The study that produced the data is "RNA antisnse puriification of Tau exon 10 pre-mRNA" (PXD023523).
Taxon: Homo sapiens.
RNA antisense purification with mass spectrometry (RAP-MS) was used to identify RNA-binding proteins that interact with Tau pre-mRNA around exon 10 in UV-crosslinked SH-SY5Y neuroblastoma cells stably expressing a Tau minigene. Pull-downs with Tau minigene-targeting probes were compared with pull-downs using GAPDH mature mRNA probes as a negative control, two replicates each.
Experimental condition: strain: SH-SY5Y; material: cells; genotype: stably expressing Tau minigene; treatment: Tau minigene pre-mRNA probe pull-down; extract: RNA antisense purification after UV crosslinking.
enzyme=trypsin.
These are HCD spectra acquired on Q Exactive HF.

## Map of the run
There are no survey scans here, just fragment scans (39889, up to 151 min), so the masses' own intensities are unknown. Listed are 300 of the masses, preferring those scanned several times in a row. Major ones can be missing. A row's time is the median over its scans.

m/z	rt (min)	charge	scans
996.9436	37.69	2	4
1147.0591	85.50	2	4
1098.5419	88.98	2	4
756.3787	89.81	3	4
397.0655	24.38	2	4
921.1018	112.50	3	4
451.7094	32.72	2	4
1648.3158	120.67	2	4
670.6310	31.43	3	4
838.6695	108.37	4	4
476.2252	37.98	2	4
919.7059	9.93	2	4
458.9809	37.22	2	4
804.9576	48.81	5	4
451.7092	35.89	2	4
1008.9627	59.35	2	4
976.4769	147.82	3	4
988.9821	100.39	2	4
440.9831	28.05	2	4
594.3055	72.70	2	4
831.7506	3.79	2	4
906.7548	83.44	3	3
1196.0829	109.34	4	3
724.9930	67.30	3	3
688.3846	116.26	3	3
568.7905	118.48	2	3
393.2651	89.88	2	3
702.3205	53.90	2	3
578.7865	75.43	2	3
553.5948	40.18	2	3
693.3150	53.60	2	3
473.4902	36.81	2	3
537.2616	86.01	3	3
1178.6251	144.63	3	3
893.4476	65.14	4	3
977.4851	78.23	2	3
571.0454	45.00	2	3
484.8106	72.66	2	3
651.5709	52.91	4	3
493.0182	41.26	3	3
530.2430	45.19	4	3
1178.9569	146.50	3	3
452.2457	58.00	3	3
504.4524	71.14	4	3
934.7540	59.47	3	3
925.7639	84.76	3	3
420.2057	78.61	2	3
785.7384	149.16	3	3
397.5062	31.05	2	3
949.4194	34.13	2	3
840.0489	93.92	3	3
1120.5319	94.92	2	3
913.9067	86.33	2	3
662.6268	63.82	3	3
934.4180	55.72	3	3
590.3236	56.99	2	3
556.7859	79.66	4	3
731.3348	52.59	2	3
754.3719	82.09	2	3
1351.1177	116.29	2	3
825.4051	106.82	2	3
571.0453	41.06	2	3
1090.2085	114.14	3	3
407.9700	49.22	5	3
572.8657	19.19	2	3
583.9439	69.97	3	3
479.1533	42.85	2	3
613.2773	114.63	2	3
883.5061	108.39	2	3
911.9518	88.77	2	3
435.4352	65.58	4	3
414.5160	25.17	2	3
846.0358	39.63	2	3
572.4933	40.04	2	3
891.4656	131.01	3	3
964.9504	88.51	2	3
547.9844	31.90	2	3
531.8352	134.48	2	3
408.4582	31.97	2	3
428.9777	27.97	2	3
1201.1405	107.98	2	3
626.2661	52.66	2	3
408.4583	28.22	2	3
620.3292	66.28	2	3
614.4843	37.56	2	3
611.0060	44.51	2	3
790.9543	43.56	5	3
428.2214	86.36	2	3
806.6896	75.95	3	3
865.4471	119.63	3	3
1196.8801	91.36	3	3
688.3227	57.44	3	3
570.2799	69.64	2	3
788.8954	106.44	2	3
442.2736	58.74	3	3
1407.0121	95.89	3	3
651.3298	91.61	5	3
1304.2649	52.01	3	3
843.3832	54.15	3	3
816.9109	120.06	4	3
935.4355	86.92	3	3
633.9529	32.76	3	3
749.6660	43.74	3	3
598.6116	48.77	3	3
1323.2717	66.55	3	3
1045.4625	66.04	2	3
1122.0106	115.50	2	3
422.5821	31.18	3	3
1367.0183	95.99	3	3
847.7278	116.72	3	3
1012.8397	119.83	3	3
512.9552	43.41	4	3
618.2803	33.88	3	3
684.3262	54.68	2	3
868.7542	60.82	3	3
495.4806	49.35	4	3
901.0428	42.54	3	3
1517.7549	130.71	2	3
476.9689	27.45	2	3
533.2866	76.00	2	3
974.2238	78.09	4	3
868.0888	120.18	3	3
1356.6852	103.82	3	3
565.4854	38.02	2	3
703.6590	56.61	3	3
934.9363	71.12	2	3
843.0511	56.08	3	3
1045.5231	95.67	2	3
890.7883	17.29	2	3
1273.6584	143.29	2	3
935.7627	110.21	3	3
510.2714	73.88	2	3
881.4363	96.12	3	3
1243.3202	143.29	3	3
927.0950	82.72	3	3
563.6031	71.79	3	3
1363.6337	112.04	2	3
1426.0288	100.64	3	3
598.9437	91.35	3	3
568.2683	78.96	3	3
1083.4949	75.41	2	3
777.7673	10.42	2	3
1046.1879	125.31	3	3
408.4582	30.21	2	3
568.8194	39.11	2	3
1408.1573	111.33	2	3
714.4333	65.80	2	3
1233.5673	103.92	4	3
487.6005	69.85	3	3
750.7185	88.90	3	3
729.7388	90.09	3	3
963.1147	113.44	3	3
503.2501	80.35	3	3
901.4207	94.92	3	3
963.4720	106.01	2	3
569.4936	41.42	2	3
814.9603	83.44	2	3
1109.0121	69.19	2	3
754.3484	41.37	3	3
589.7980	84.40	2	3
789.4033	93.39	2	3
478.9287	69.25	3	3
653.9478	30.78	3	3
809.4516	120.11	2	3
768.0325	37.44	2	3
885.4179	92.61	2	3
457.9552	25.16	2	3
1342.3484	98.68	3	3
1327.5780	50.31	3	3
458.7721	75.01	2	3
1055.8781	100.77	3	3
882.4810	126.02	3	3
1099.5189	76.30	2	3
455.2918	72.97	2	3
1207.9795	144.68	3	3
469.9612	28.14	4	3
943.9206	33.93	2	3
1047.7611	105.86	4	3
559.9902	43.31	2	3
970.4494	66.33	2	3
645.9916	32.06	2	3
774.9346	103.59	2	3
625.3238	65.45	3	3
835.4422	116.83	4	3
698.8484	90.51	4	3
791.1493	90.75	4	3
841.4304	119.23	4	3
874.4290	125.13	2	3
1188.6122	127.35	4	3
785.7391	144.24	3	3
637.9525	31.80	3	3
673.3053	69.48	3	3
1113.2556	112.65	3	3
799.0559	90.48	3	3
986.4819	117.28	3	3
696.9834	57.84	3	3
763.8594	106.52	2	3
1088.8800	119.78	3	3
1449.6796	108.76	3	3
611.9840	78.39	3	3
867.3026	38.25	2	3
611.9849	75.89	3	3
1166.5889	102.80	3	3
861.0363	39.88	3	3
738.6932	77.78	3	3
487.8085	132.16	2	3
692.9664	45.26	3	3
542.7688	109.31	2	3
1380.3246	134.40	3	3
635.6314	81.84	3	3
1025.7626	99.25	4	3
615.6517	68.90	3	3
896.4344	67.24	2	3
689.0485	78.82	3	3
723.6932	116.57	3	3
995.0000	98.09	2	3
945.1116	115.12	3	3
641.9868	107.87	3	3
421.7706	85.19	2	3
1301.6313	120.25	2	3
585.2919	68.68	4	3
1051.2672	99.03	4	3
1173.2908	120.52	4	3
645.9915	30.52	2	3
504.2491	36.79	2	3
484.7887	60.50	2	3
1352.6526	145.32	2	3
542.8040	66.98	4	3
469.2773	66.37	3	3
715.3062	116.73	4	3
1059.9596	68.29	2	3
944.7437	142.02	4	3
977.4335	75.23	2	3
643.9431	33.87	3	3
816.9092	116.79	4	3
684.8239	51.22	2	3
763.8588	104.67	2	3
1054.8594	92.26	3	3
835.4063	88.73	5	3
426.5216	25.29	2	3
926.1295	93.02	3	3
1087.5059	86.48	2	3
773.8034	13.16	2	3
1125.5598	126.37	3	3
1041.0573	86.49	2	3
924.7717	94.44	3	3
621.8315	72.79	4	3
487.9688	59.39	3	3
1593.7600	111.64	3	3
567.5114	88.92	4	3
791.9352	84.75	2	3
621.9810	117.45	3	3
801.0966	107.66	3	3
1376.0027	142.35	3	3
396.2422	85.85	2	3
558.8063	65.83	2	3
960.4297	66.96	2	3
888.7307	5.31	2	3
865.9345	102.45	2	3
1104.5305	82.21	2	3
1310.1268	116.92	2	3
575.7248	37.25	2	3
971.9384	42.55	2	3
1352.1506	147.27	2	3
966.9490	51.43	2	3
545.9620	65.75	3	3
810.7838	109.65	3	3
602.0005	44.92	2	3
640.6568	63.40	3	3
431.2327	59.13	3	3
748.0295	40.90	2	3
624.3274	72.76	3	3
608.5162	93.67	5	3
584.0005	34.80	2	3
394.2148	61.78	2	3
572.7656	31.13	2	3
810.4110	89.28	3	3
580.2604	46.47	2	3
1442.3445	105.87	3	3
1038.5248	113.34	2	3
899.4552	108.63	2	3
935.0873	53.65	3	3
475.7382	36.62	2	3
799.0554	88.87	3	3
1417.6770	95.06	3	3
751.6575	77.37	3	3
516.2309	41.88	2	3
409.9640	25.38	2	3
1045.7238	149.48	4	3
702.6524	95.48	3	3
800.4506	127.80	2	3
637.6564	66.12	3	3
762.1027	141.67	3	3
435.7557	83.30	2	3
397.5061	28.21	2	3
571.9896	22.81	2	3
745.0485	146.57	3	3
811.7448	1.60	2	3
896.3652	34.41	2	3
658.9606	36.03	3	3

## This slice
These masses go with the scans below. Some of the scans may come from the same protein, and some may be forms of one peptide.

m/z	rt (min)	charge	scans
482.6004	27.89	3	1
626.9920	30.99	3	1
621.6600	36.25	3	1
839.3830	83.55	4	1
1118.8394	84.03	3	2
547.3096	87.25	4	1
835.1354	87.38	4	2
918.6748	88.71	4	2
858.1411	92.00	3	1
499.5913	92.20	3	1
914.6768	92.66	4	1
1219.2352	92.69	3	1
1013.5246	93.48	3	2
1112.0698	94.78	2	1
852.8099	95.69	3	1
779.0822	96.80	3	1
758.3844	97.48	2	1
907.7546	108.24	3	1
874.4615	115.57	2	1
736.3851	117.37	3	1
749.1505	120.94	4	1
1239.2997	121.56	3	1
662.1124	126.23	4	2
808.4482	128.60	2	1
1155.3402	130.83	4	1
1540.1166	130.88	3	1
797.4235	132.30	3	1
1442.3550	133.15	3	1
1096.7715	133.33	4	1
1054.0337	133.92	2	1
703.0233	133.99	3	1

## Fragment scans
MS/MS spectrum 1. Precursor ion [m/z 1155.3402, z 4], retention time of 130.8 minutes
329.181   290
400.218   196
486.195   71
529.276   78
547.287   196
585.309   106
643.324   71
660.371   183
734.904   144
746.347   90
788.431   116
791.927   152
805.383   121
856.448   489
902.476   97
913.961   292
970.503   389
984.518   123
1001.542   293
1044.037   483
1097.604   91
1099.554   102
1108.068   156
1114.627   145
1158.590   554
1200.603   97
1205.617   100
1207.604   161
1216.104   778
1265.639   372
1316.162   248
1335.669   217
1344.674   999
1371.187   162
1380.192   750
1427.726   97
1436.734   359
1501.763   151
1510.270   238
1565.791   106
Fragment ions: [(585.309, "y5"), (734.904, "y12²⁺"), (791.927, "y13²⁺"), (856.448, "y14²⁺"), (913.961, "y15²⁺"), (970.503, "y16²⁺"), (1044.037, "y17²⁺"), (1108.068, "y18²⁺"), (1158.590, "y19²⁺"), (1216.104, "y20²⁺"), (1265.639, "y21²⁺"), (1316.162, "y22²⁺"), (1344.674, "y23²⁺"), (1380.192, "y24²⁺"), (1436.734, "y25²⁺"), (1510.270, "y26²⁺"), (329.181, "b3"), (400.218, "b4"), (547.287, "b5"), (660.371, "b6"), (788.431, "b7"), (902.476, "b8"), (1001.542, "b9"), (1114.627, "b10"), (1099.554, "y18-NH3²⁺"), (1335.669, "y23-H2O²⁺"), (1371.187, "y24-H2O²⁺"), (1427.726, "y25-H2O²⁺"), (1501.763, "y26-NH3²⁺"), (529.276, "b5-H2O"), (984.518, "b9-NH3"), (1097.604, "b10-NH3"), (486.195, "internal NN[+0.9840]QQ")]
Ranking: {"TNIAFLQNVLNN[+0.9840]QQFLAGTVDTQFIDENPELFQLRPAQNR": 0.35, "TNIAFLQNVLN[+0.9840]NQQFLAGTVDTQFIDENPELFQLRPAQNR": 0.25, "TNIAFLQNVLNNQQFLAGTVDTQFIDENPELFQLRPAQNR selected as M+1": 0.20, "TNIAFLQNVLNNQ[+0.9840]QFLAGTVDTQFIDENPELFQLRPAQNR": 0.05}

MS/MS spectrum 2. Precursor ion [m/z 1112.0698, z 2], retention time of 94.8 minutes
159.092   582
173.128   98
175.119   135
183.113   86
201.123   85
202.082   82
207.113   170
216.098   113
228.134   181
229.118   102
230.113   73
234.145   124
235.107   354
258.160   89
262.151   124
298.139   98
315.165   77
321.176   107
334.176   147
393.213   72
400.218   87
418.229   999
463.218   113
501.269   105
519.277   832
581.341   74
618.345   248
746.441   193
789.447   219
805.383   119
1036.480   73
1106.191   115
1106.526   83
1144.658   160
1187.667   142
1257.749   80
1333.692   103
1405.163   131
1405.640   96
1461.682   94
Fragment ions: [(234.145, "y2"), (321.176, "y3"), (418.229, "y4"), (519.277, "y5"), (618.345, "y6"), (789.447, "y7"), (1187.667, "y11"), (235.107, "b2"), (334.176, "b3"), (463.218, "b4"), (1036.480, "b9"), (400.218, "y4-H2O"), (501.269, "y5-H2O"), (207.113, "a2"), (173.128, "internal VT-CO"), (183.113, "internal VT-H2O"), (201.123, "internal VT"), (229.118, "internal VE")]
Ranking: {"AYVEANQM[+15.9949]LGDLIK[+43.0058]VTPSSK": 0.75, "something unlisted": 0.25}

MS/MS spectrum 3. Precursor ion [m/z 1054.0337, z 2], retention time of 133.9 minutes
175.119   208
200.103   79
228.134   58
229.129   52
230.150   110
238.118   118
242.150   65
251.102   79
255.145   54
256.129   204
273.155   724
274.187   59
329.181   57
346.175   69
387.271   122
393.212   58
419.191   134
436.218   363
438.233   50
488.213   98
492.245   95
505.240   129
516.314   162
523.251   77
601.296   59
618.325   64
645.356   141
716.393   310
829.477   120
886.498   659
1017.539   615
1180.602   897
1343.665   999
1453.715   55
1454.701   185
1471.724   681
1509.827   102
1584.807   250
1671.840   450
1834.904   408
Fragment ions: [(175.119, "y1"), (274.187, "y2"), (387.271, "y3"), (516.314, "y4"), (645.356, "y5"), (716.393, "y6"), (829.477, "y7"), (886.498, "y8"), (1017.539, "y9"), (1180.602, "y10"), (1343.665, "y11"), (1471.724, "y12"), (1584.807, "y13"), (1671.840, "y14"), (1834.904, "y15"), (273.155, "b2"), (436.218, "b3"), (523.251, "b4"), (1453.715, "y12-H2O"), (1454.701, "y12-NH3"), (255.145, "b2-H2O"), (256.129, "b2-NH3"), (419.191, "b3-NH3"), (505.240, "b4-H2O"), (618.325, "b5-H2O"), (242.150, "internal LQ"), (251.102, "internal YS"), (329.181, "internal SLQ"), (492.245, "internal YSLQ")]
Ranking: {"TK[+43.0058]YSLQYYMGLAEELVR": 0.90}

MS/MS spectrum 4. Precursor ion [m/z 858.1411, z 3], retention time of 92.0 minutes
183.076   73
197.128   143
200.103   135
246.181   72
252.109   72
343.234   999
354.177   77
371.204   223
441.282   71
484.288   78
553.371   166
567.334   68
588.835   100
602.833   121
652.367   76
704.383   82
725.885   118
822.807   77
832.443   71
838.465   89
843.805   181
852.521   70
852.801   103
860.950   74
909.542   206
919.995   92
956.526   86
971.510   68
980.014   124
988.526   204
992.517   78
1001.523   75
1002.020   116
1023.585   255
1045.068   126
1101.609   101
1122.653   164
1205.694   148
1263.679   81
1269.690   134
Fragment ions: [(246.181, "y2"), (343.234, "y3"), (553.371, "y5"), (852.521, "y8"), (909.542, "y9"), (1023.585, "y10"), (1122.653, "y11"), (1269.690, "y12"), (838.465, "y16²⁺"), (919.995, "y17²⁺"), (988.526, "y18²⁺"), (1045.068, "y19²⁺"), (1101.609, "y20²⁺"), (200.103, "b2"), (371.204, "b3"), (484.288, "b4"), (602.833, "b10²⁺"), (652.367, "b11²⁺"), (725.885, "b12²⁺"), (832.443, "b14²⁺"), (860.950, "b15²⁺"), (1205.694, "y12-CH4SO"), (956.526, "y18-CH4SO²⁺"), (980.014, "y18-NH3²⁺"), (183.076, "b2-NH3"), (354.177, "b3-NH3"), (1001.523, "b18-H2O²⁺"), (1002.020, "b18-NH3²⁺"), (197.128, "internal PV")]
Ranking: {"AQK[+43.0058]LLHYLGHVM[+15.9949]VNGPTTPIPVK": 0.90}

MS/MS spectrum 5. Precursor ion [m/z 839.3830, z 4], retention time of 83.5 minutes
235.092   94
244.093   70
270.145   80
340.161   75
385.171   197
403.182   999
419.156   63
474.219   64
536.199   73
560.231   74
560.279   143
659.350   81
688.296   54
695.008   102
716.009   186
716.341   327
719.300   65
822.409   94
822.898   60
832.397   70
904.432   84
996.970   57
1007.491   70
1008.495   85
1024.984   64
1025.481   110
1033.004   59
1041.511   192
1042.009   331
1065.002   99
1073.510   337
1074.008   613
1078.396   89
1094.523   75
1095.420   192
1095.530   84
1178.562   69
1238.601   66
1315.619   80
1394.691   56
Fragment ions: [(832.397, "y8"), (1178.562, "y11"), (1315.619, "y12"), (822.898, "y15²⁺"), (904.432, "y16²⁺"), (996.970, "y18²⁺"), (1025.481, "y19²⁺"), (1074.008, "y20²⁺"), (716.341, "y20³⁺"), (560.231, "b6"), (1095.420, "b10"), (1042.009, "y20-CH4SO²⁺"), (1065.002, "y20-H2O²⁺"), (1078.396, "b10-NH3"), (340.161, "internal PGGQ"), (536.199, "internal YENE")]
Ranking: {"SGNSDVYENEIPGGQYTN[+0.9840]LHFQAHSM[+15.9949]GLGSK": 0.80, "something unlisted": 0.20}

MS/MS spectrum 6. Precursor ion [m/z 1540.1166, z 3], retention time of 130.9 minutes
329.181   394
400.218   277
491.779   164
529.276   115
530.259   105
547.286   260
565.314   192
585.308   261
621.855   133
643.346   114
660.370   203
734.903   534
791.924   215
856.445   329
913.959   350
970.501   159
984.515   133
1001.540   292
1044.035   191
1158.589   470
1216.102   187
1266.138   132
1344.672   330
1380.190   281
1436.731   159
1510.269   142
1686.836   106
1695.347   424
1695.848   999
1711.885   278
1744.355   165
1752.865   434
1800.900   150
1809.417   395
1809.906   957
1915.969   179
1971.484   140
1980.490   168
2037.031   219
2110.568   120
Fragment ions: [(585.308, "y5"), (491.779, "y8²⁺"), (565.314, "y9²⁺"), (621.855, "y10²⁺"), (734.903, "y12²⁺"), (791.924, "y13²⁺"), (1711.885, "y14"), (856.445, "y14²⁺"), (913.959, "y15²⁺"), (970.501, "y16²⁺"), (1044.035, "y17²⁺"), (1158.589, "y19²⁺"), (1216.102, "y20²⁺"), (1344.672, "y23²⁺"), (1380.190, "y24²⁺"), (1436.731, "y25²⁺"), (1510.269, "y26²⁺"), (1695.347, "y29²⁺"), (1752.865, "y30²⁺"), (1915.969, "y33²⁺"), (329.181, "b3"), (400.218, "b4"), (547.286, "b5"), (660.370, "b6"), (1001.540, "b9"), (1686.836, "y29-NH3²⁺"), (1744.355, "y30-NH3²⁺"), (1800.900, "y31-NH3²⁺"), (1971.484, "y34-NH3²⁺"), (529.276, "b5-H2O"), (530.259, "b5-NH3"), (643.346, "b6-NH3"), (984.515, "b9-NH3"), (1695.848, "y29²⁺ 13C")]
Ranking: {"TNIAFLQNVLN[+0.9840]NQQFLAGTVDTQFIDENPELFQLRPAQNR": 0.75, "TNIAFLQNVLNN[+0.9840]QQFLAGTVDTQFIDENPELFQLRPAQNR": 0.15}

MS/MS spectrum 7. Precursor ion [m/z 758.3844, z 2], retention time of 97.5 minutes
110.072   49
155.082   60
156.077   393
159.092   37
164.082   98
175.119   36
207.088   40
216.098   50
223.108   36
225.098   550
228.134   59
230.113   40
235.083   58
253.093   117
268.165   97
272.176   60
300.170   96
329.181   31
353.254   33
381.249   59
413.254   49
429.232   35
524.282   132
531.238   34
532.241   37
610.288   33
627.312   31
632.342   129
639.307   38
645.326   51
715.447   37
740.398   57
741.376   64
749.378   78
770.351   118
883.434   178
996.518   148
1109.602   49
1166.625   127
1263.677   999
Fragment ions: [(175.119, "y1"), (524.282, "y4"), (639.307, "y5"), (770.351, "y6"), (883.434, "y7"), (996.518, "y8"), (1109.602, "y9"), (1166.625, "y10"), (1263.677, "y11"), (632.342, "y11²⁺"), (253.093, "b2"), (235.083, "b2-H2O"), (225.098, "a2"), (749.378, "precursor-H2O²⁺"), (155.082, "internal PG"), (268.165, "internal PGL"), (381.249, "internal PGLL"), (110.072, "immonium H")]
Ranking: {"N[+0.9840]HPGLLLMDTTFR": 0.98}

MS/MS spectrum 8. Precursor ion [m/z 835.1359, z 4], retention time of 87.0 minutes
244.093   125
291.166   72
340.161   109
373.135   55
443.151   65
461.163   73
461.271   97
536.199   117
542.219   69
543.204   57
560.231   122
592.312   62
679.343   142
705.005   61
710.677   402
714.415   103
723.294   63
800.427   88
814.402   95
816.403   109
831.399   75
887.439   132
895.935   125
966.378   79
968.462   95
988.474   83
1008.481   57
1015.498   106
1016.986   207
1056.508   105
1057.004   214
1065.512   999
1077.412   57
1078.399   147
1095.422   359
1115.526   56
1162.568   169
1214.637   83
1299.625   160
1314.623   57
Fragment ions: [(291.166, "y3"), (461.271, "y5"), (592.312, "y6"), (679.343, "y7"), (816.403, "y8"), (887.439, "y9"), (1015.498, "y10"), (1162.568, "y11"), (1299.625, "y12"), (814.402, "y15²⁺"), (895.935, "y16²⁺"), (988.474, "y18²⁺"), (1016.986, "y19²⁺"), (1065.512, "y20²⁺"), (710.677, "y20³⁺"), (461.163, "b5"), (560.231, "b6"), (723.294, "b7"), (966.378, "b9"), (1095.422, "b10"), (1008.481, "y19-NH3²⁺"), (1056.508, "y20-H2O²⁺"), (1057.004, "y20-NH3²⁺"), (443.151, "b5-H2O"), (542.219, "b6-H2O"), (543.204, "b6-NH3"), (1077.412, "b10-H2O"), (1078.399, "b10-NH3"), (244.093, "internal EN"), (340.161, "internal PGGQ"), (373.135, "internal ENE"), (536.199, "internal YENE")]
Ranking: {"SGNSDVYENEIPGGQYTNLHFQAHSMGLGSK": 0.99}

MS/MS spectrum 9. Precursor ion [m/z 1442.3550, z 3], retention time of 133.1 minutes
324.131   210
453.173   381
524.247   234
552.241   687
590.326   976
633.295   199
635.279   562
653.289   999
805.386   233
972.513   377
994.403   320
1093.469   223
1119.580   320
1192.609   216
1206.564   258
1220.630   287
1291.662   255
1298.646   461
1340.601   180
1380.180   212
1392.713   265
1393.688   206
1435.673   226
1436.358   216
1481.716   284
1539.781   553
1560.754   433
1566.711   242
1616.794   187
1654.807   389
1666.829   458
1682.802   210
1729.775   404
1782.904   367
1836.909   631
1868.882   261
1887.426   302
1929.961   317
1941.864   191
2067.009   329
Fragment ions: [(590.326, "y5"), (972.513, "y9"), (1119.580, "y10"), (1220.630, "y11"), (1291.662, "y12"), (1392.713, "y13"), (1539.781, "y14"), (1654.807, "y15"), (1782.904, "y16"), (1929.961, "y17"), (1192.609, "y21²⁺"), (1298.646, "y23²⁺"), (1380.180, "y24²⁺"), (1616.794, "y29²⁺"), (1887.426, "y34²⁺"), (324.131, "b3"), (453.173, "b4"), (552.241, "b5"), (653.289, "b6"), (994.403, "b9"), (1206.564, "b11"), (1435.673, "b14"), (1566.711, "b15"), (1729.775, "b16"), (1941.864, "b18"), (635.279, "b6-H2O"), (524.247, "a5"), (1436.358, "precursor-H2O³⁺")]
Ranking: {"HGEEVTPEDVLSAAMYPDVFAHFKDFTATFGPLDSLNTR": 0.99}

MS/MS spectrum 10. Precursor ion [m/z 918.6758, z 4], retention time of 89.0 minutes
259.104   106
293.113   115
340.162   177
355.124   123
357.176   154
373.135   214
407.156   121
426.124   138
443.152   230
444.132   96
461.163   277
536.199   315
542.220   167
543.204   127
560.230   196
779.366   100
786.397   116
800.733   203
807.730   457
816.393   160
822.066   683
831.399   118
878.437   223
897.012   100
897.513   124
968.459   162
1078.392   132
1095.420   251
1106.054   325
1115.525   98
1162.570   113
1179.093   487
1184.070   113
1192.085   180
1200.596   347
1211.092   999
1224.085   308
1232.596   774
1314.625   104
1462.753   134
Fragment ions: nothing assigned
Ranking: unassigned

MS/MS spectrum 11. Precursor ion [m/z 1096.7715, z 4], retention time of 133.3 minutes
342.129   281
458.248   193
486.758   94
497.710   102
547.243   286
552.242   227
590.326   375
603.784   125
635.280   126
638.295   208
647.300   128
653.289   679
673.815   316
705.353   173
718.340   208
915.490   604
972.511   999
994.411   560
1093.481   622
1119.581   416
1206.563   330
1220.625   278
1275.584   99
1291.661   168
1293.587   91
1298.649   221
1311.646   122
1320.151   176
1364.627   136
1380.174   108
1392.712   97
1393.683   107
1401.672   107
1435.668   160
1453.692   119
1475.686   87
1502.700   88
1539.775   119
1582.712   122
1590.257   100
Against scan 9, the neutral mass is about 59.01 Da heavier. Shared peaks include scan 9's b14, y5, y9, y10, y11, y12, y13 and y14.
Fragment ions: [(590.326, "y5"), (705.353, "y6"), (915.490, "y8"), (458.248, "y8²⁺"), (972.511, "y9"), (486.758, "y9²⁺"), (1119.581, "y10"), (1220.625, "y11"), (1291.661, "y12"), (1392.712, "y13"), (1539.775, "y14"), (1320.151, "y23²⁺"), (1401.672, "y24²⁺"), (552.242, "b5"), (653.289, "b6"), (994.411, "b9"), (497.710, "b9²⁺"), (1093.481, "b10"), (547.243, "b10²⁺"), (1206.563, "b11"), (603.784, "b11²⁺"), (1293.587, "b12"), (647.300, "b12²⁺"), (1364.627, "b13"), (1435.668, "b14"), (718.340, "b14²⁺"), (1582.712, "b15"), (1311.646, "y23-NH3²⁺"), (635.280, "b6-H2O"), (1275.584, "b12-H2O"), (638.295, "b12-H2O²⁺"), (673.815, "b13-H2O²⁺"), (342.129, "internal PED")]
Ranking: {"HGEEVTPEDVLSAAM[+15.9949]YPDVFAHFK[+43.0058]DFTATFGPLDSLNTR": 0.85, "something unlisted": 0.15}

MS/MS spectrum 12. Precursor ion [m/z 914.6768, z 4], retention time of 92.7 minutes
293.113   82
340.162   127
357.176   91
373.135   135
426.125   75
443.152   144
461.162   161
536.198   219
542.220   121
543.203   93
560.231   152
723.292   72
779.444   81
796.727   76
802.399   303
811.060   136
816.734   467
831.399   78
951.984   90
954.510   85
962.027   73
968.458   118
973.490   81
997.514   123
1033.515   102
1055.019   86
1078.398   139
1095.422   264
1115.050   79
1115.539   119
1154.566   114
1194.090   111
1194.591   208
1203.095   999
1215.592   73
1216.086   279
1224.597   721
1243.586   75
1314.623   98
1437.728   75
Fragment ions: [(779.444, "y7"), (997.514, "y9"), (973.490, "y17²⁺"), (1055.019, "y18²⁺"), (1224.597, "y22²⁺"), (816.734, "y22³⁺"), (461.162, "b5"), (560.231, "b6"), (723.292, "b7"), (1095.422, "b10"), (1215.592, "y22-H2O²⁺"), (1216.086, "y22-NH3²⁺"), (443.152, "b5-H2O"), (542.220, "b6-H2O"), (543.203, "b6-NH3"), (1078.398, "b10-NH3"), (293.113, "internal YE"), (340.162, "internal PGGQ"), (357.176, "internal NEI"), (373.135, "internal ENE"), (536.198, "internal YENE")]
Ranking: {"SGNSDVYENEIPGGQYTNLHFQAHSMGLGSK[+43.0058]FK": 0.30, "something unlisted": 0.70}

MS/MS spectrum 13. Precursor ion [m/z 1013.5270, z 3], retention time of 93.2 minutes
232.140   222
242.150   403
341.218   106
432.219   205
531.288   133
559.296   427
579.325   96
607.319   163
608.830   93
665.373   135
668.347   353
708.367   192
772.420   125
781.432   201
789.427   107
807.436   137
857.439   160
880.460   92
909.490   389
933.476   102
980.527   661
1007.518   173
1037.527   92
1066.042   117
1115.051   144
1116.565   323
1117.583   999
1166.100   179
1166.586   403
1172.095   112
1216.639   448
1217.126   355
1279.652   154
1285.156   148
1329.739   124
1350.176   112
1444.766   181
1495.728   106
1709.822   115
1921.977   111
Fragment ions: [(232.140, "y2"), (432.219, "y4"), (531.288, "y5"), (668.347, "y6"), (781.432, "y7"), (909.490, "y8"), (980.527, "y9"), (1117.583, "y10"), (559.296, "y10²⁺"), (608.830, "y11²⁺"), (1329.739, "y12"), (665.373, "y12²⁺"), (1444.766, "y13"), (772.420, "y14²⁺"), (880.460, "y16²⁺"), (1066.042, "y19²⁺"), (1116.565, "y20²⁺"), (1166.100, "y21²⁺"), (1285.156, "y23²⁺"), (242.150, "b2"), (341.218, "b3"), (607.319, "b5"), (708.367, "b6"), (807.436, "b7"), (1037.527, "b9"), (1279.652, "b11"), (1495.728, "b13"), (1709.822, "b15"), (1921.977, "b17"), (789.427, "b7-H2O"), (579.325, "a5"), (1007.518, "precursor-H2O³⁺")]
Ranking: {"LQVEHTVTEEITDVDLVHAQIHVAEGR": 0.99}

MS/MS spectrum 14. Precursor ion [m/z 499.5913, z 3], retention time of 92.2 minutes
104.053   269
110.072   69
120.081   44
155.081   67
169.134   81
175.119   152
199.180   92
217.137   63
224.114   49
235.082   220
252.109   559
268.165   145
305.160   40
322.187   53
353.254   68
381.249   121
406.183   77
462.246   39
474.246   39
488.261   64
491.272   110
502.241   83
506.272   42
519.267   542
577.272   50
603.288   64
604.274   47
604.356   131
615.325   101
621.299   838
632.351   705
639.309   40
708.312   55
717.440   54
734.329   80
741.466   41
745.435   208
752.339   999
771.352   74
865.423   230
Fragment ions: [(175.119, "y1"), (322.187, "y2"), (506.272, "y4"), (621.299, "y5"), (752.339, "y6"), (865.423, "y7"), (252.109, "b2"), (406.183, "b4"), (519.267, "b5"), (632.351, "b6"), (745.435, "b7"), (305.160, "y2-NH3"), (488.261, "y4-H2O"), (603.288, "y5-H2O"), (604.274, "y5-NH3"), (734.329, "y6-H2O"), (235.082, "b2-NH3"), (502.241, "b5-NH3"), (615.325, "b6-NH3"), (224.114, "a2"), (491.272, "a5"), (604.356, "a6"), (717.440, "a7"), (155.081, "internal PG"), (268.165, "internal PGL"), (381.249, "internal PGLL"), (104.053, "immonium M"), (110.072, "immonium H"), (120.081, "immonium F")]
Ranking: {"NHPGLLLMDT[-18.0106]TFR": 0.45, "NHPGLLLMDTT[-18.0106]FR": 0.45, "something unlisted": 0.10}

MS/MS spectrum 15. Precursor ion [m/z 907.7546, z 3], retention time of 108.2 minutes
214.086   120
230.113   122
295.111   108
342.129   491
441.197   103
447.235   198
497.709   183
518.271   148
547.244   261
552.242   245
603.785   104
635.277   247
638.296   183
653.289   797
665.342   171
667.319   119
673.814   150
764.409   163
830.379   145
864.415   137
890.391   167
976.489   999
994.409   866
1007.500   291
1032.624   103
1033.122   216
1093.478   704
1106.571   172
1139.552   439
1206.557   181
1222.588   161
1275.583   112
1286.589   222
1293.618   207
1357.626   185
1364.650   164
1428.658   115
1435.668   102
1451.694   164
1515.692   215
Compared with scan 9, this peptide measures about 1603.80 Da lighter. Shared peaks include that scan's b5, b6, b9, b11 and b14.
Fragment ions: [(447.235, "y3"), (518.271, "y4"), (665.342, "y5"), (764.409, "y6"), (976.489, "y8"), (1139.552, "y9"), (1286.589, "y10"), (1357.626, "y11"), (1428.658, "y12"), (1515.692, "y13"), (552.242, "b5"), (653.289, "b6"), (994.409, "b9"), (497.709, "b9²⁺"), (1093.478, "b10"), (547.244, "b10²⁺"), (1206.557, "b11"), (603.785, "b11²⁺"), (1435.668, "b14"), (1222.588, "y10-CH4SO"), (1293.618, "y11-CH4SO"), (1451.694, "y13-CH4SO"), (635.277, "b6-H2O"), (1275.583, "b12-H2O"), (638.296, "b12-H2O²⁺"), (673.814, "b13-H2O²⁺"), (230.113, "internal SAA"), (342.129, "internal PED"), (441.197, "internal PEDV")]
Ranking: {"HGEEVTPEDVLSAAM[+15.9949]YPDVFAH[+15.9949]FK": 0.70, "something unlisted": 0.30}

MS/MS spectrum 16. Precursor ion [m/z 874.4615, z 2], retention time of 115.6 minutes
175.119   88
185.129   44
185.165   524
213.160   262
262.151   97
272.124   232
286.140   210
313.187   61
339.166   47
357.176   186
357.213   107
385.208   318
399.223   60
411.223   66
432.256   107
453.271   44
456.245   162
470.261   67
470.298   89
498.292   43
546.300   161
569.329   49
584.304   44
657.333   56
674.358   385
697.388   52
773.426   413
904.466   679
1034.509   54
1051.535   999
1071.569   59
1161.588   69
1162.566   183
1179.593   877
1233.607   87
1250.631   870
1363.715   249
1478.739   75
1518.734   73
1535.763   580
Fragment ions: [(175.119, "y1"), (262.151, "y2"), (432.256, "y4"), (546.300, "y5"), (674.358, "y6"), (773.426, "y7"), (904.466, "y8"), (1051.535, "y9"), (1179.593, "y10"), (1250.631, "y11"), (1363.715, "y12"), (1478.739, "y13"), (1535.763, "y14"), (213.160, "b2"), (385.208, "b4"), (498.292, "b5"), (569.329, "b6"), (697.388, "b7"), (657.333, "y6-NH3"), (1034.509, "y9-NH3"), (1161.588, "y10-H2O"), (1162.566, "y10-NH3"), (1233.607, "y11-NH3"), (1518.734, "y14-NH3"), (185.165, "a2"), (357.213, "a4"), (470.298, "a5"), (185.129, "internal LA"), (272.124, "internal VGD"), (286.140, "internal GDL"), (313.187, "internal LAQ"), (357.176, "internal GDLA")]
Ranking: {"IVGDLAQFMVQNGLSR": 0.99}

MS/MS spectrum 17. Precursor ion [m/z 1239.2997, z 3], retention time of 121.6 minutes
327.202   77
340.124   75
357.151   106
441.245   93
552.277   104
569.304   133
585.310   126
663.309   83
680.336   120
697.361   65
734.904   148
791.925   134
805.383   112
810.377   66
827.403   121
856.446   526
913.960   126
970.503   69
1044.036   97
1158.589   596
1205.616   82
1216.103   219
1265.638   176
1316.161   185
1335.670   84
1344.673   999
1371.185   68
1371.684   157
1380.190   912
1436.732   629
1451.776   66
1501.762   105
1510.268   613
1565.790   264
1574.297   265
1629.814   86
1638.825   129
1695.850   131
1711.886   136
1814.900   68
Fragment ions: [(585.310, "y5"), (734.904, "y12²⁺"), (791.925, "y13²⁺"), (1711.886, "y14"), (856.446, "y14²⁺"), (913.960, "y15²⁺"), (970.503, "y16²⁺"), (1044.036, "y17²⁺"), (1158.589, "y19²⁺"), (1216.103, "y20²⁺"), (1265.638, "y21²⁺"), (1316.161, "y22²⁺"), (1344.673, "y23²⁺"), (1380.190, "y24²⁺"), (1436.732, "y25²⁺"), (1510.268, "y26²⁺"), (1574.297, "y27²⁺"), (327.202, "b3"), (441.245, "b4"), (569.304, "b5"), (697.361, "b6"), (1501.762, "b14"), (1629.814, "b15"), (1451.776, "y12-NH3"), (1335.670, "y23-H2O²⁺"), (1371.185, "y24-H2O²⁺"), (1371.684, "y24-NH3²⁺"), (552.277, "b5-NH3"), (680.336, "b6-NH3"), (827.403, "b7-NH3"), (357.151, "internal NNQ")]
Ranking: {"VLNNQQFLAGTVDTQFIDENPELFQLRPAQNR": 0.99}

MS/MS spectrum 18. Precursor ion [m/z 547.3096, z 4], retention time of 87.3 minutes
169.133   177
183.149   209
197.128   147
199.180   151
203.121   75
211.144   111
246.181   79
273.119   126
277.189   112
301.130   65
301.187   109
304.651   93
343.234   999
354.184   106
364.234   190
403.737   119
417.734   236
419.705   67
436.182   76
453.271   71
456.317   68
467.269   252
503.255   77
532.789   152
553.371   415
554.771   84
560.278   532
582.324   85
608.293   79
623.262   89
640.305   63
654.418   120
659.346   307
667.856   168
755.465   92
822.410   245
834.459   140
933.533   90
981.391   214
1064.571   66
Relative to scan 4, this peptide measures about 386.19 Da lighter. Shared peaks include scan 4's y2, y3 and y5. Shifted by that mass, divided by the ion's charge: that scan's b12²⁺ to 532.789 (b9²⁺ here), b15²⁺ to 667.856 (b12²⁺ here).
Fragment ions: [(246.181, "y2"), (343.234, "y3"), (456.317, "y4"), (553.371, "y5"), (277.189, "y5²⁺"), (654.418, "y6"), (755.465, "y7"), (364.234, "b3"), (834.459, "b7"), (417.734, "b7²⁺"), (933.533, "b8"), (467.269, "b8²⁺"), (1064.571, "b9"), (532.789, "b9²⁺"), (582.324, "b10²⁺"), (667.856, "b12²⁺"), (659.346, "b12-NH3²⁺"), (199.180, "a2"), (169.133, "internal PV-CO"), (183.149, "internal PI-CO"), (197.128, "internal PV"), (211.144, "internal PI"), (301.130, "internal HY")]
Ranking: {"LLHYLGHVMVNGPTTPIPVK": 0.99}

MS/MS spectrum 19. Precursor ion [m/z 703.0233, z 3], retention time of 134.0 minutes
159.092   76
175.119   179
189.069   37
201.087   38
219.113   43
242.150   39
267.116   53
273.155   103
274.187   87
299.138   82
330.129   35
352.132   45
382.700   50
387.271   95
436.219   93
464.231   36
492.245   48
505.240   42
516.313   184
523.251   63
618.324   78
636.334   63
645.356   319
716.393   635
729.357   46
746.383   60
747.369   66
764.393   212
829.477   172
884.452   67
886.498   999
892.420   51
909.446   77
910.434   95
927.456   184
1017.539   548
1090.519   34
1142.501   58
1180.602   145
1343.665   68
The same neutral mass as scan 3, at another charge and at about the same time. Shared peaks include that scan's y4, y5, y6, y7, y8, y9, y10 and y11.
Fragment ions: [(175.119, "y1"), (274.187, "y2"), (387.271, "y3"), (516.313, "y4"), (645.356, "y5"), (716.393, "y6"), (829.477, "y7"), (886.498, "y8"), (1017.539, "y9"), (1180.602, "y10"), (1343.665, "y11"), (273.155, "b2"), (436.219, "b3"), (523.251, "b4"), (636.334, "b5"), (764.393, "b6"), (382.700, "b6²⁺"), (927.456, "b7"), (464.231, "b7²⁺"), (1090.519, "b8"), (505.240, "b4-H2O"), (618.324, "b5-H2O"), (746.383, "b6-H2O"), (747.369, "b6-NH3"), (909.446, "b7-H2O"), (910.434, "b7-NH3"), (189.069, "internal MG"), (201.087, "internal AE"), (242.150, "internal LQ"), (330.129, "internal AEE"), (352.132, "internal YMG"), (492.245, "internal YSLQ")]
Ranking: {"TK[+43.0058]YSLQYYMGLAEELVR": 0.50, "[+43.0058]-TKYSLQYYMGLAEELVR": 0.40}

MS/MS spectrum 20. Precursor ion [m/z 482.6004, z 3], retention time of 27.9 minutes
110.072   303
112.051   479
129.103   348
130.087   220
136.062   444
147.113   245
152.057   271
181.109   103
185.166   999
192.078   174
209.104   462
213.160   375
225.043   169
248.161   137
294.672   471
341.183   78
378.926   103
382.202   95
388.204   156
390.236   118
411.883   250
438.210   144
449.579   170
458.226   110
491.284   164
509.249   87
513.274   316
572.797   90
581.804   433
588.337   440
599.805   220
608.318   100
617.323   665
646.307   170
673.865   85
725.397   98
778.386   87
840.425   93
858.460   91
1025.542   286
Fragment ions: [(147.113, "y1"), (248.161, "y2"), (390.236, "y4"), (491.284, "y5"), (588.337, "y6"), (294.672, "y6²⁺"), (725.397, "y7"), (840.425, "y8"), (1025.542, "y10"), (513.274, "y10²⁺"), (581.804, "y11²⁺"), (388.204, "y11³⁺"), (617.323, "y12²⁺"), (411.883, "y12³⁺"), (673.865, "y13²⁺"), (449.579, "y13³⁺"), (213.160, "b2"), (858.460, "b8"), (129.103, "y1-H2O"), (130.087, "y1-NH3"), (572.797, "y11-H2O²⁺"), (608.318, "y12-H2O²⁺"), (185.166, "a2"), (181.109, "internal AH-CO"), (209.104, "internal AH"), (341.183, "internal PTAA"), (438.210, "internal HGKD"), (110.072, "immonium H")]
Ranking: {"VIAHGKDHPTAATK": 0.99}

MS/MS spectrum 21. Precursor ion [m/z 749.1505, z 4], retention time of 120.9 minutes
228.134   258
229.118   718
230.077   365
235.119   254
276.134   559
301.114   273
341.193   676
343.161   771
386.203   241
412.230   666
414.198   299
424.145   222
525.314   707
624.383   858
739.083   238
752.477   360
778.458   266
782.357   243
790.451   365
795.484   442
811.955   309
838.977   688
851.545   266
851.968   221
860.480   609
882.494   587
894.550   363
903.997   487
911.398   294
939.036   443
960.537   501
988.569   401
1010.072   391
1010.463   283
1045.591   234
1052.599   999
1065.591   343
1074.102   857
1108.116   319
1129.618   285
Fragment ions: [(341.193, "y3"), (412.230, "y4"), (525.314, "y5"), (624.383, "y6"), (795.484, "y7"), (894.550, "y8"), (811.955, "y14²⁺"), (860.480, "y15²⁺"), (903.997, "y16²⁺"), (960.537, "y17²⁺"), (1010.072, "y18²⁺"), (1045.591, "y19²⁺"), (1074.102, "y20²⁺"), (229.118, "b2"), (343.161, "b3"), (414.198, "b4"), (778.458, "y7-NH3"), (851.968, "y15-NH3²⁺"), (1065.591, "y20-NH3²⁺"), (1129.618, "y21-NH3²⁺"), (386.203, "a4"), (228.134, "internal GAV"), (230.077, "internal DN"), (235.119, "internal PH"), (276.134, "internal FQ"), (301.114, "internal DNA")]
Ranking: {"LDNASAFQGAVISPHYDSLLVK[+43.0058]VIAHGK": 0.80, "something unlisted": 0.20}

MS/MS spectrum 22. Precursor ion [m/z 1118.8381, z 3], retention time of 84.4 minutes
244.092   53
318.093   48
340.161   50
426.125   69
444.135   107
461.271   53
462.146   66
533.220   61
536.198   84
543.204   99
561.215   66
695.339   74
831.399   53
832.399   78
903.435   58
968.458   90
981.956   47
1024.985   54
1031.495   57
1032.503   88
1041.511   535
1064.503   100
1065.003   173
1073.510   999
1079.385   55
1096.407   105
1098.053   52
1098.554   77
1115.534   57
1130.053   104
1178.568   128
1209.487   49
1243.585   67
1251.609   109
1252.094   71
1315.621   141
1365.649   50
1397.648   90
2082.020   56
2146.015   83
Fragment ions: [(461.271, "y5"), (695.339, "y7"), (832.399, "y8"), (903.435, "y9"), (1031.495, "y10"), (1178.568, "y11"), (1315.621, "y12"), (1024.985, "y19²⁺"), (2146.015, "y20"), (1073.510, "y20²⁺"), (1130.053, "y21²⁺"), (1397.648, "y25²⁺"), (462.146, "b5"), (561.215, "b6"), (1096.407, "b10"), (1209.487, "b11"), (2082.020, "y20-CH4SO"), (1041.511, "y20-CH4SO²⁺"), (1064.503, "y20-H2O²⁺"), (1065.003, "y20-NH3²⁺"), (1098.053, "y21-CH4SO²⁺"), (1365.649, "y25-CH4SO²⁺"), (444.135, "b5-H2O"), (543.204, "b6-H2O"), (1079.385, "b10-NH3"), (533.220, "a6"), (244.092, "internal EN"), (318.093, "internal N[+0.9840]SD"), (340.161, "internal PGGQ"), (536.198, "internal YENE"), (1098.554, "y21-CH4SO²⁺ 13C")]
Ranking: {"SGN[+0.9840]SDVYENEIPGGQYTNLHFQAHSM[+15.9949]GLGSK": 0.85, "something unlisted": 0.15}

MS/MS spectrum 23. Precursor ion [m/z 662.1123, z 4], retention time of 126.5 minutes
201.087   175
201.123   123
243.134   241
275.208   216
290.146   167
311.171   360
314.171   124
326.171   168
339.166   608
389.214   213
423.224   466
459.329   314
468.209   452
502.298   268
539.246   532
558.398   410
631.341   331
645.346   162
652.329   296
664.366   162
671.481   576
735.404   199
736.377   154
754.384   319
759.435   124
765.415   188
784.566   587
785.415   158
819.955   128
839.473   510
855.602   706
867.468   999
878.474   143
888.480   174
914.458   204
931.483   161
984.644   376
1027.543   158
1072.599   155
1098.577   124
Fragment ions: nothing assigned
Ranking: no peptide assigned

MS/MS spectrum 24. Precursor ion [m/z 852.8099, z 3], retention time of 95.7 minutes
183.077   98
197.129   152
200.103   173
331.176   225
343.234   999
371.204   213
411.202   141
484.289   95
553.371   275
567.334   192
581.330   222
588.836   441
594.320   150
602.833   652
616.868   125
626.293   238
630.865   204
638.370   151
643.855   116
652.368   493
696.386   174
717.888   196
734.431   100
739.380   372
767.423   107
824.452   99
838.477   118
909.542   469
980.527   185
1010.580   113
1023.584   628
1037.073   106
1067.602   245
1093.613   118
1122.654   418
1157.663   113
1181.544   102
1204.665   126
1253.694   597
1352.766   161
Against scan 4, this peptide measures about 15.99 Da lighter. Shared peaks include scan 4's b4, b10²⁺, b11²⁺, y3, y5, y9, y10 and y11. Shifted by that mass, divided by the ion's charge: that scan's b12²⁺ to 717.888, b14²⁺ to 824.452, y12 to 1253.694, y18²⁺ to 980.527, y19²⁺ to 1037.073.
Fragment ions: [(343.234, "y3"), (553.371, "y5"), (909.542, "y9"), (1023.584, "y10"), (1122.654, "y11"), (1253.694, "y12"), (1352.766, "y13"), (980.527, "y18²⁺"), (1037.073, "y19²⁺"), (1093.613, "y20²⁺"), (200.103, "b2"), (371.204, "b3"), (484.289, "b4"), (734.431, "b6"), (1010.580, "b8"), (1067.602, "b9"), (1204.665, "b10"), (602.833, "b10²⁺"), (652.368, "b11²⁺"), (717.888, "b12²⁺"), (767.423, "b13²⁺"), (824.452, "b14²⁺"), (183.077, "b2-NH3"), (594.320, "b10-NH3²⁺"), (643.855, "b11-NH3²⁺"), (197.129, "internal PV")]
Ranking: {"AQK[+43.0058]LLHYLGHVMVNGPTTPIPVK": 0.90}

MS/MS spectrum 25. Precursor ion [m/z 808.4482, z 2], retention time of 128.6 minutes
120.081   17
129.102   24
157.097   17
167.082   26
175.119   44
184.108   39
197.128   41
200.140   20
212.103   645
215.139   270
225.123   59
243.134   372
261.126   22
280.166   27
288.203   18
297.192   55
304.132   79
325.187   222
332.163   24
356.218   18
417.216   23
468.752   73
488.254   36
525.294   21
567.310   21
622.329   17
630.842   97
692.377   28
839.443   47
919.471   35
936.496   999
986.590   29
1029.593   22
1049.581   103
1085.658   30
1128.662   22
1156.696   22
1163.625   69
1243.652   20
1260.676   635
Fragment ions: [(175.119, "y1"), (288.203, "y2"), (692.377, "y5"), (839.443, "y6"), (936.496, "y7"), (468.752, "y7²⁺"), (1049.581, "y8"), (525.294, "y8²⁺"), (1163.625, "y9"), (1260.676, "y10"), (630.842, "y10²⁺"), (243.134, "b2"), (356.218, "b3"), (567.310, "b5"), (919.471, "y7-NH3"), (1243.652, "y10-NH3"), (622.329, "y10-NH3²⁺"), (225.123, "b2-H2O"), (215.139, "a2"), (184.108, "internal PN-CO"), (212.103, "internal PN"), (325.187, "internal IPN"), (120.081, "immonium F")]
Ranking: {"ELIPNIPFQM[+31.9898]LLR": 0.90}

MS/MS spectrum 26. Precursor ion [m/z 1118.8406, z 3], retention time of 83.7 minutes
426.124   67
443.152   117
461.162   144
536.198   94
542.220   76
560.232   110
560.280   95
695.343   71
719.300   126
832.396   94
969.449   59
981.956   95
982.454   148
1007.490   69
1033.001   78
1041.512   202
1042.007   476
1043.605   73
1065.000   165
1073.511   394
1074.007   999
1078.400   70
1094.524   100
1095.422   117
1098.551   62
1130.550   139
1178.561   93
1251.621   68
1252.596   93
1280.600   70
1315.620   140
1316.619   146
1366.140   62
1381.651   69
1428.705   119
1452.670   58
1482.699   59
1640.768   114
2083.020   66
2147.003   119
The same precursor as scan 22. A modification may sit on another residue here, which would move the fragments between the two sites. The peaks in common include that scan's y7, y8, y11 and y12.
Fragment ions: [(695.343, "y7"), (832.396, "y8"), (1178.561, "y11"), (1315.620, "y12"), (1428.705, "y13"), (2147.003, "y20"), (1074.007, "y20²⁺"), (1130.550, "y21²⁺"), (1316.619, "y24²⁺"), (461.162, "b5"), (560.232, "b6"), (1095.422, "b10"), (1251.621, "y12-CH4SO"), (1042.007, "y20-CH4SO²⁺"), (1065.000, "y20-H2O²⁺"), (1098.551, "y21-CH4SO²⁺"), (443.152, "b5-H2O"), (542.220, "b6-H2O"), (1078.400, "b10-NH3"), (536.198, "internal YENE")]
Ranking: {"SGNSDVYENEIPGGQYTN[+0.9840]LHFQAHSM[+15.9949]GLGSK": 0.65, "SGNSDVYENEIPGGQ[+0.9840]YTNLHFQAHSM[+15.9949]GLGSK": 0.15, "something unlisted": 0.20}

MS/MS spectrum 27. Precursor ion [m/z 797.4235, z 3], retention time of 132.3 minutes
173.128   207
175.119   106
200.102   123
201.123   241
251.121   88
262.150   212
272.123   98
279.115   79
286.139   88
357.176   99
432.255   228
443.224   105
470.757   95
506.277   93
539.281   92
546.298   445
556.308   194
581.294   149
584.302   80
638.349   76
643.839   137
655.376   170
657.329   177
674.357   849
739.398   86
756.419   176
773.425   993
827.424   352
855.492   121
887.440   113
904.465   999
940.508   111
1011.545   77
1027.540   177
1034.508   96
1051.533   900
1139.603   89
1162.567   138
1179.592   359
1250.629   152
Against scan 16, this peptide measures about 642.34 Da heavier. Recurring here: scan 16's y4, y5, y6, y7, y8, y9, y10 and y11. Shifted by that mass: scan 16's b2 to 855.492 (b8 here), b4 to 1027.540 (b10 here).
Fragment ions: [(175.119, "y1"), (262.150, "y2"), (432.255, "y4"), (546.298, "y5"), (674.357, "y6"), (773.425, "y7"), (904.465, "y8"), (1051.533, "y9"), (1179.592, "y10"), (1250.629, "y11"), (201.123, "b2"), (756.419, "b7"), (855.492, "b8"), (1027.540, "b10"), (657.329, "y6-NH3"), (887.440, "y8-NH3"), (1034.508, "y9-NH3"), (1162.567, "y10-NH3"), (581.294, "y10-H2O²⁺"), (739.398, "b7-NH3"), (173.128, "a2"), (200.102, "internal AQ"), (251.121, "internal FM-CO"), (272.123, "internal PSS"), (279.115, "internal FM"), (286.139, "internal TPS"), (357.176, "internal GDLA"), (443.224, "internal PSSK[+43.0058]"), (556.308, "internal PSSK[+43.0058]I"), (655.376, "internal PSSK[+43.0058]IV")]
Ranking: {"VTPSSK[+43.0058]IVGDLAQFMVQNGLSR": 0.85, "something unlisted": 0.15}

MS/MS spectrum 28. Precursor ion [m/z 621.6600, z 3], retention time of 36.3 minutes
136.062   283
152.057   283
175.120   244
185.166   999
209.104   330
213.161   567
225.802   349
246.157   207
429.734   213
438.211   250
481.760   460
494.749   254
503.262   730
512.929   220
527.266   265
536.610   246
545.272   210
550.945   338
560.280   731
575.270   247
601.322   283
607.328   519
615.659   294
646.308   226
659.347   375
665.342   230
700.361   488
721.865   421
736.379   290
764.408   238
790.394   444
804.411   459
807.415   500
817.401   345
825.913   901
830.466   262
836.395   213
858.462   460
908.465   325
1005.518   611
Compared with scan 20, the neutral mass is about 417.18 Da heavier. Shared peaks include scan 20's b2 and b8. Shifted by that mass, divided by the ion's charge: scan 20's y2 to 665.342 (y5 here), y4 to 807.415 (y7 here), y5 to 908.465 (y8 here), y6 to 1005.518 (y9 here), y6²⁺ to 503.262 (y9²⁺ here).
Fragment ions: [(175.120, "y1"), (665.342, "y5"), (736.379, "y6"), (807.415, "y7"), (908.465, "y8"), (1005.518, "y9"), (503.262, "y9²⁺"), (721.865, "y13²⁺"), (790.394, "y14²⁺"), (527.266, "y14³⁺"), (825.913, "y15²⁺"), (550.945, "y15³⁺"), (213.161, "b2"), (858.462, "b8"), (429.734, "b8²⁺"), (494.749, "y9-NH3²⁺"), (817.401, "y15-NH3²⁺"), (185.166, "a2"), (830.466, "a8"), (615.659, "precursor-H2O³⁺"), (209.104, "internal AH"), (438.211, "internal HGKD")]
Ranking: {"VIAHGKDHPTAATK[+43.0058]MSR": 0.85, "something unlisted": 0.15}

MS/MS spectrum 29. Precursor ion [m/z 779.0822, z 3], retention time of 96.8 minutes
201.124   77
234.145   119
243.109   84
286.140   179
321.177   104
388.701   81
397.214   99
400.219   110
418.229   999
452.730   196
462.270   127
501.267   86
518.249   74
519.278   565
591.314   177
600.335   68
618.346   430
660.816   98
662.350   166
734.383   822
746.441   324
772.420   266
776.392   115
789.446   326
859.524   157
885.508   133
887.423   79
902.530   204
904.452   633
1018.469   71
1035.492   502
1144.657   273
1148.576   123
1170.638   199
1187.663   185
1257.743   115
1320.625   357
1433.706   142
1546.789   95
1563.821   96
Fragment ions: [(234.145, "y2"), (321.177, "y3"), (418.229, "y4"), (519.278, "y5"), (618.346, "y6"), (789.446, "y7"), (902.530, "y8"), (1187.663, "y11"), (462.270, "b4"), (591.314, "b5"), (662.350, "b6"), (776.392, "b7"), (388.701, "b7²⁺"), (904.452, "b8"), (452.730, "b8²⁺"), (1035.492, "b9"), (518.249, "b9²⁺"), (1148.576, "b10"), (1320.625, "b12"), (660.816, "b12²⁺"), (1433.706, "b13"), (1546.789, "b14"), (400.219, "y4-H2O"), (501.267, "y5-H2O"), (600.335, "y6-H2O"), (772.420, "y7-NH3"), (885.508, "y8-NH3"), (1170.638, "y11-NH3"), (887.423, "b8-NH3"), (1018.469, "b9-NH3"), (201.124, "internal VT"), (243.109, "internal NQ"), (286.140, "internal LGD")]
Ranking: {"KAYVEANQMLGDLIK[+43.0058]VTPSSK": 0.90}

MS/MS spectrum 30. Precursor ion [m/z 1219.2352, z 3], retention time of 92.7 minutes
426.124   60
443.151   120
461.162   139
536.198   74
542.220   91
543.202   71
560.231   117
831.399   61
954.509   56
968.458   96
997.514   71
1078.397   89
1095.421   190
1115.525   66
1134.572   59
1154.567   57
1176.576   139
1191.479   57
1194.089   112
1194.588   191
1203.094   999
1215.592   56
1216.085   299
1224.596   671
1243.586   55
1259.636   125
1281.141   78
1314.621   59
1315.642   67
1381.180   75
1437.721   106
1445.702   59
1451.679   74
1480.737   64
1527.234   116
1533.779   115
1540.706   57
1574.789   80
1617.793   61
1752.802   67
Fragment ions: [(997.514, "y9"), (1134.572, "y10"), (1480.737, "y13"), (1617.793, "y14"), (1224.596, "y22²⁺"), (1281.141, "y23²⁺"), (461.162, "b5"), (560.231, "b6"), (1095.421, "b10"), (1215.592, "y22-H2O²⁺"), (1216.085, "y22-NH3²⁺"), (443.151, "b5-H2O"), (542.220, "b6-H2O"), (543.202, "b6-NH3"), (1078.397, "b10-NH3"), (1191.479, "b11-NH3"), (536.198, "internal YENE")]
Ranking: {"SGNSDVYENEIPGGQYTNLHFQAHSMGLGSK[+43.0058]FK": 0.30, "something unlisted": 0.70}

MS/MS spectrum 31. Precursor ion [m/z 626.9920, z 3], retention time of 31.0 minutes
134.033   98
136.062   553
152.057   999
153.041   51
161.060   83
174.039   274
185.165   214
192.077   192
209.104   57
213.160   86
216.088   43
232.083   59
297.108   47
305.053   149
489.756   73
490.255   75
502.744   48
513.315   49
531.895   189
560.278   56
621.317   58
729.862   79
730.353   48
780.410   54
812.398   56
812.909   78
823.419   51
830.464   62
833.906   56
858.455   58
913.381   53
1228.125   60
Fragment ions: [(780.410, "y7"), (489.756, "y9²⁺"), (729.862, "y13²⁺"), (833.906, "y15²⁺"), (213.160, "b2"), (621.317, "b12²⁺"), (185.165, "a2"), (490.255, "y9²⁺ 13C")]
Ranking: {"VIAHGK[+43.0058]DHPTAATKM[+15.9949]SR": 0.30, "VIAHGKDHPTAATK[+43.0058]M[+15.9949]SR": 0.10, "something unlisted": 0.60}

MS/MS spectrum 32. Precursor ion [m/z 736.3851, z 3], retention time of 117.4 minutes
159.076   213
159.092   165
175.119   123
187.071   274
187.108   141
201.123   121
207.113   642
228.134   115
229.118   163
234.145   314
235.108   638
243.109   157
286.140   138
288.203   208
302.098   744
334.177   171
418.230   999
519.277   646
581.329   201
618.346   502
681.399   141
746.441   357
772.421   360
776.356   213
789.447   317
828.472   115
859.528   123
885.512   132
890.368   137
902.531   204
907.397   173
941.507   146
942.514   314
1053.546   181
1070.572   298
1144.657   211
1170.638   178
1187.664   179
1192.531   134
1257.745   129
Compared with scan 29, this peptide measures about 128.09 Da lighter. The peaks in common include scan 29's y2, y4, y5, y6, y7, y8 and y11. Shifted by that mass: that scan's b4 to 334.177 (b3 here), b8 to 776.356 (b7 here), b9 to 907.397 (b8 here), b12 to 1192.531 (b11 here).
Fragment ions: [(234.145, "y2"), (418.230, "y4"), (519.277, "y5"), (618.346, "y6"), (789.447, "y7"), (902.531, "y8"), (1187.664, "y11"), (235.108, "b2"), (334.177, "b3"), (776.356, "b7"), (907.397, "b8"), (1192.531, "b11"), (772.421, "y7-NH3"), (885.512, "y8-NH3"), (1170.638, "y11-NH3"), (890.368, "b8-NH3"), (207.113, "a2"), (201.123, "internal VT"), (229.118, "internal VE"), (243.109, "internal NQ"), (286.140, "internal LGD")]
Ranking: {"AYVEANQMLGDLIK[+43.0058]VTPSSK": 0.90}

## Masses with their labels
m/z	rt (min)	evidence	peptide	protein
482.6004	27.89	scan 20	VIAHGKDHPTAATK	PC
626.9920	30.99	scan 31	VIAHGK[+43.0058]DHPTAATKM[+15.9949]SR (only a guess)	PC, if the peptide is right
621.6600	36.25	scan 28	VIAHGKDHPTAATK[+43.0058]MSR	PC
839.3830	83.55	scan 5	SGNSDVYENEIPGGQYTN[+0.9840]LHFQAHSM[+15.9949]GLGSK (uncertain)	PC, if the peptide is right
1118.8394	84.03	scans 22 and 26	SGN[+0.9840]SDVYENEIPGGQYTNLHFQAHSM[+15.9949]GLGSK	PC
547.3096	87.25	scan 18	LLHYLGHVMVNGPTTPIPVK	PC
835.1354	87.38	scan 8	SGNSDVYENEIPGGQYTNLHFQAHSMGLGSK	PC
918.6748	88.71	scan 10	no label	-
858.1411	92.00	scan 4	AQK[+43.0058]LLHYLGHVM[+15.9949]VNGPTTPIPVK	PC
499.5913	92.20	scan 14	NHPGLLLMDT[-18.0106]TFR (site uncertain)	PC
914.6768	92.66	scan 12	SGNSDVYENEIPGGQYTNLHFQAHSMGLGSK[+43.0058]FK (only a guess)	PC, if the peptide is right
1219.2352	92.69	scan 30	SGNSDVYENEIPGGQYTNLHFQAHSMGLGSK[+43.0058]FK (only a guess)	PC, if the peptide is right
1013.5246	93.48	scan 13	LQVEHTVTEEITDVDLVHAQIHVAEGR	PC
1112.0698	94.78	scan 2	AYVEANQM[+15.9949]LGDLIK[+43.0058]VTPSSK (uncertain)	PC, if the peptide is right
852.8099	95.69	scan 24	AQK[+43.0058]LLHYLGHVMVNGPTTPIPVK	PC
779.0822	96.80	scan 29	KAYVEANQMLGDLIK[+43.0058]VTPSSK	PC
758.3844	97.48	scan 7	N[+0.9840]HPGLLLMDTTFR	PC
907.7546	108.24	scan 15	HGEEVTPEDVLSAAM[+15.9949]YPDVFAH[+15.9949]FK (uncertain)	PC, if the peptide is right
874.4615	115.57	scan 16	IVGDLAQFMVQNGLSR	PC
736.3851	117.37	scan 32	AYVEANQMLGDLIK[+43.0058]VTPSSK	PC
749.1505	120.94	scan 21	LDNASAFQGAVISPHYDSLLVK[+43.0058]VIAHGK (uncertain)	PC, if the peptide is right
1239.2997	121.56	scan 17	VLNNQQFLAGTVDTQFIDENPELFQLRPAQNR	PC
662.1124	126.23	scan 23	no label	-
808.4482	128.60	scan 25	ELIPNIPFQM[+31.9898]LLR	PC
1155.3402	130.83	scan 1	TNIAFLQNVLNN[+0.9840]QQFLAGTVDTQFIDENPELFQLRPAQNR (modification uncertain)	PC
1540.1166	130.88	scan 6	TNIAFLQNVLN[+0.9840]NQQFLAGTVDTQFIDENPELFQLRPAQNR (site uncertain)	PC
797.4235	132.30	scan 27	VTPSSK[+43.0058]IVGDLAQFMVQNGLSR	PC
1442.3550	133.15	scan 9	HGEEVTPEDVLSAAMYPDVFAHFKDFTATFGPLDSLNTR	PC
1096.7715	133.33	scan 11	HGEEVTPEDVLSAAM[+15.9949]YPDVFAHFK[+43.0058]DFTATFGPLDSLNTR	PC
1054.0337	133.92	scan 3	TK[+43.0058]YSLQYYMGLAEELVR	PC
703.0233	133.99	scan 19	TK[+43.0058]YSLQYYMGLAEELVR (site uncertain)	PC

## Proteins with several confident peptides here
- Scans 1, 3, 4, 6, 7, 8, 9, 11, 13, 14, 16, 17, 18, 19, 20, 22, 24, 25, 27, 28, 29 and 32: 16 peptides of Pyruvate carboxylase, mitochondrial (PC, P11498). These scans cover residues 329-355, 429-445, 457-519, 559-571, 632-644, 716-732, 856-886, 892-928 and 998-1036 of its 1178 residues. Scans 2, 5, 12, 15, 21, 26, 30 and 31 may belong here too.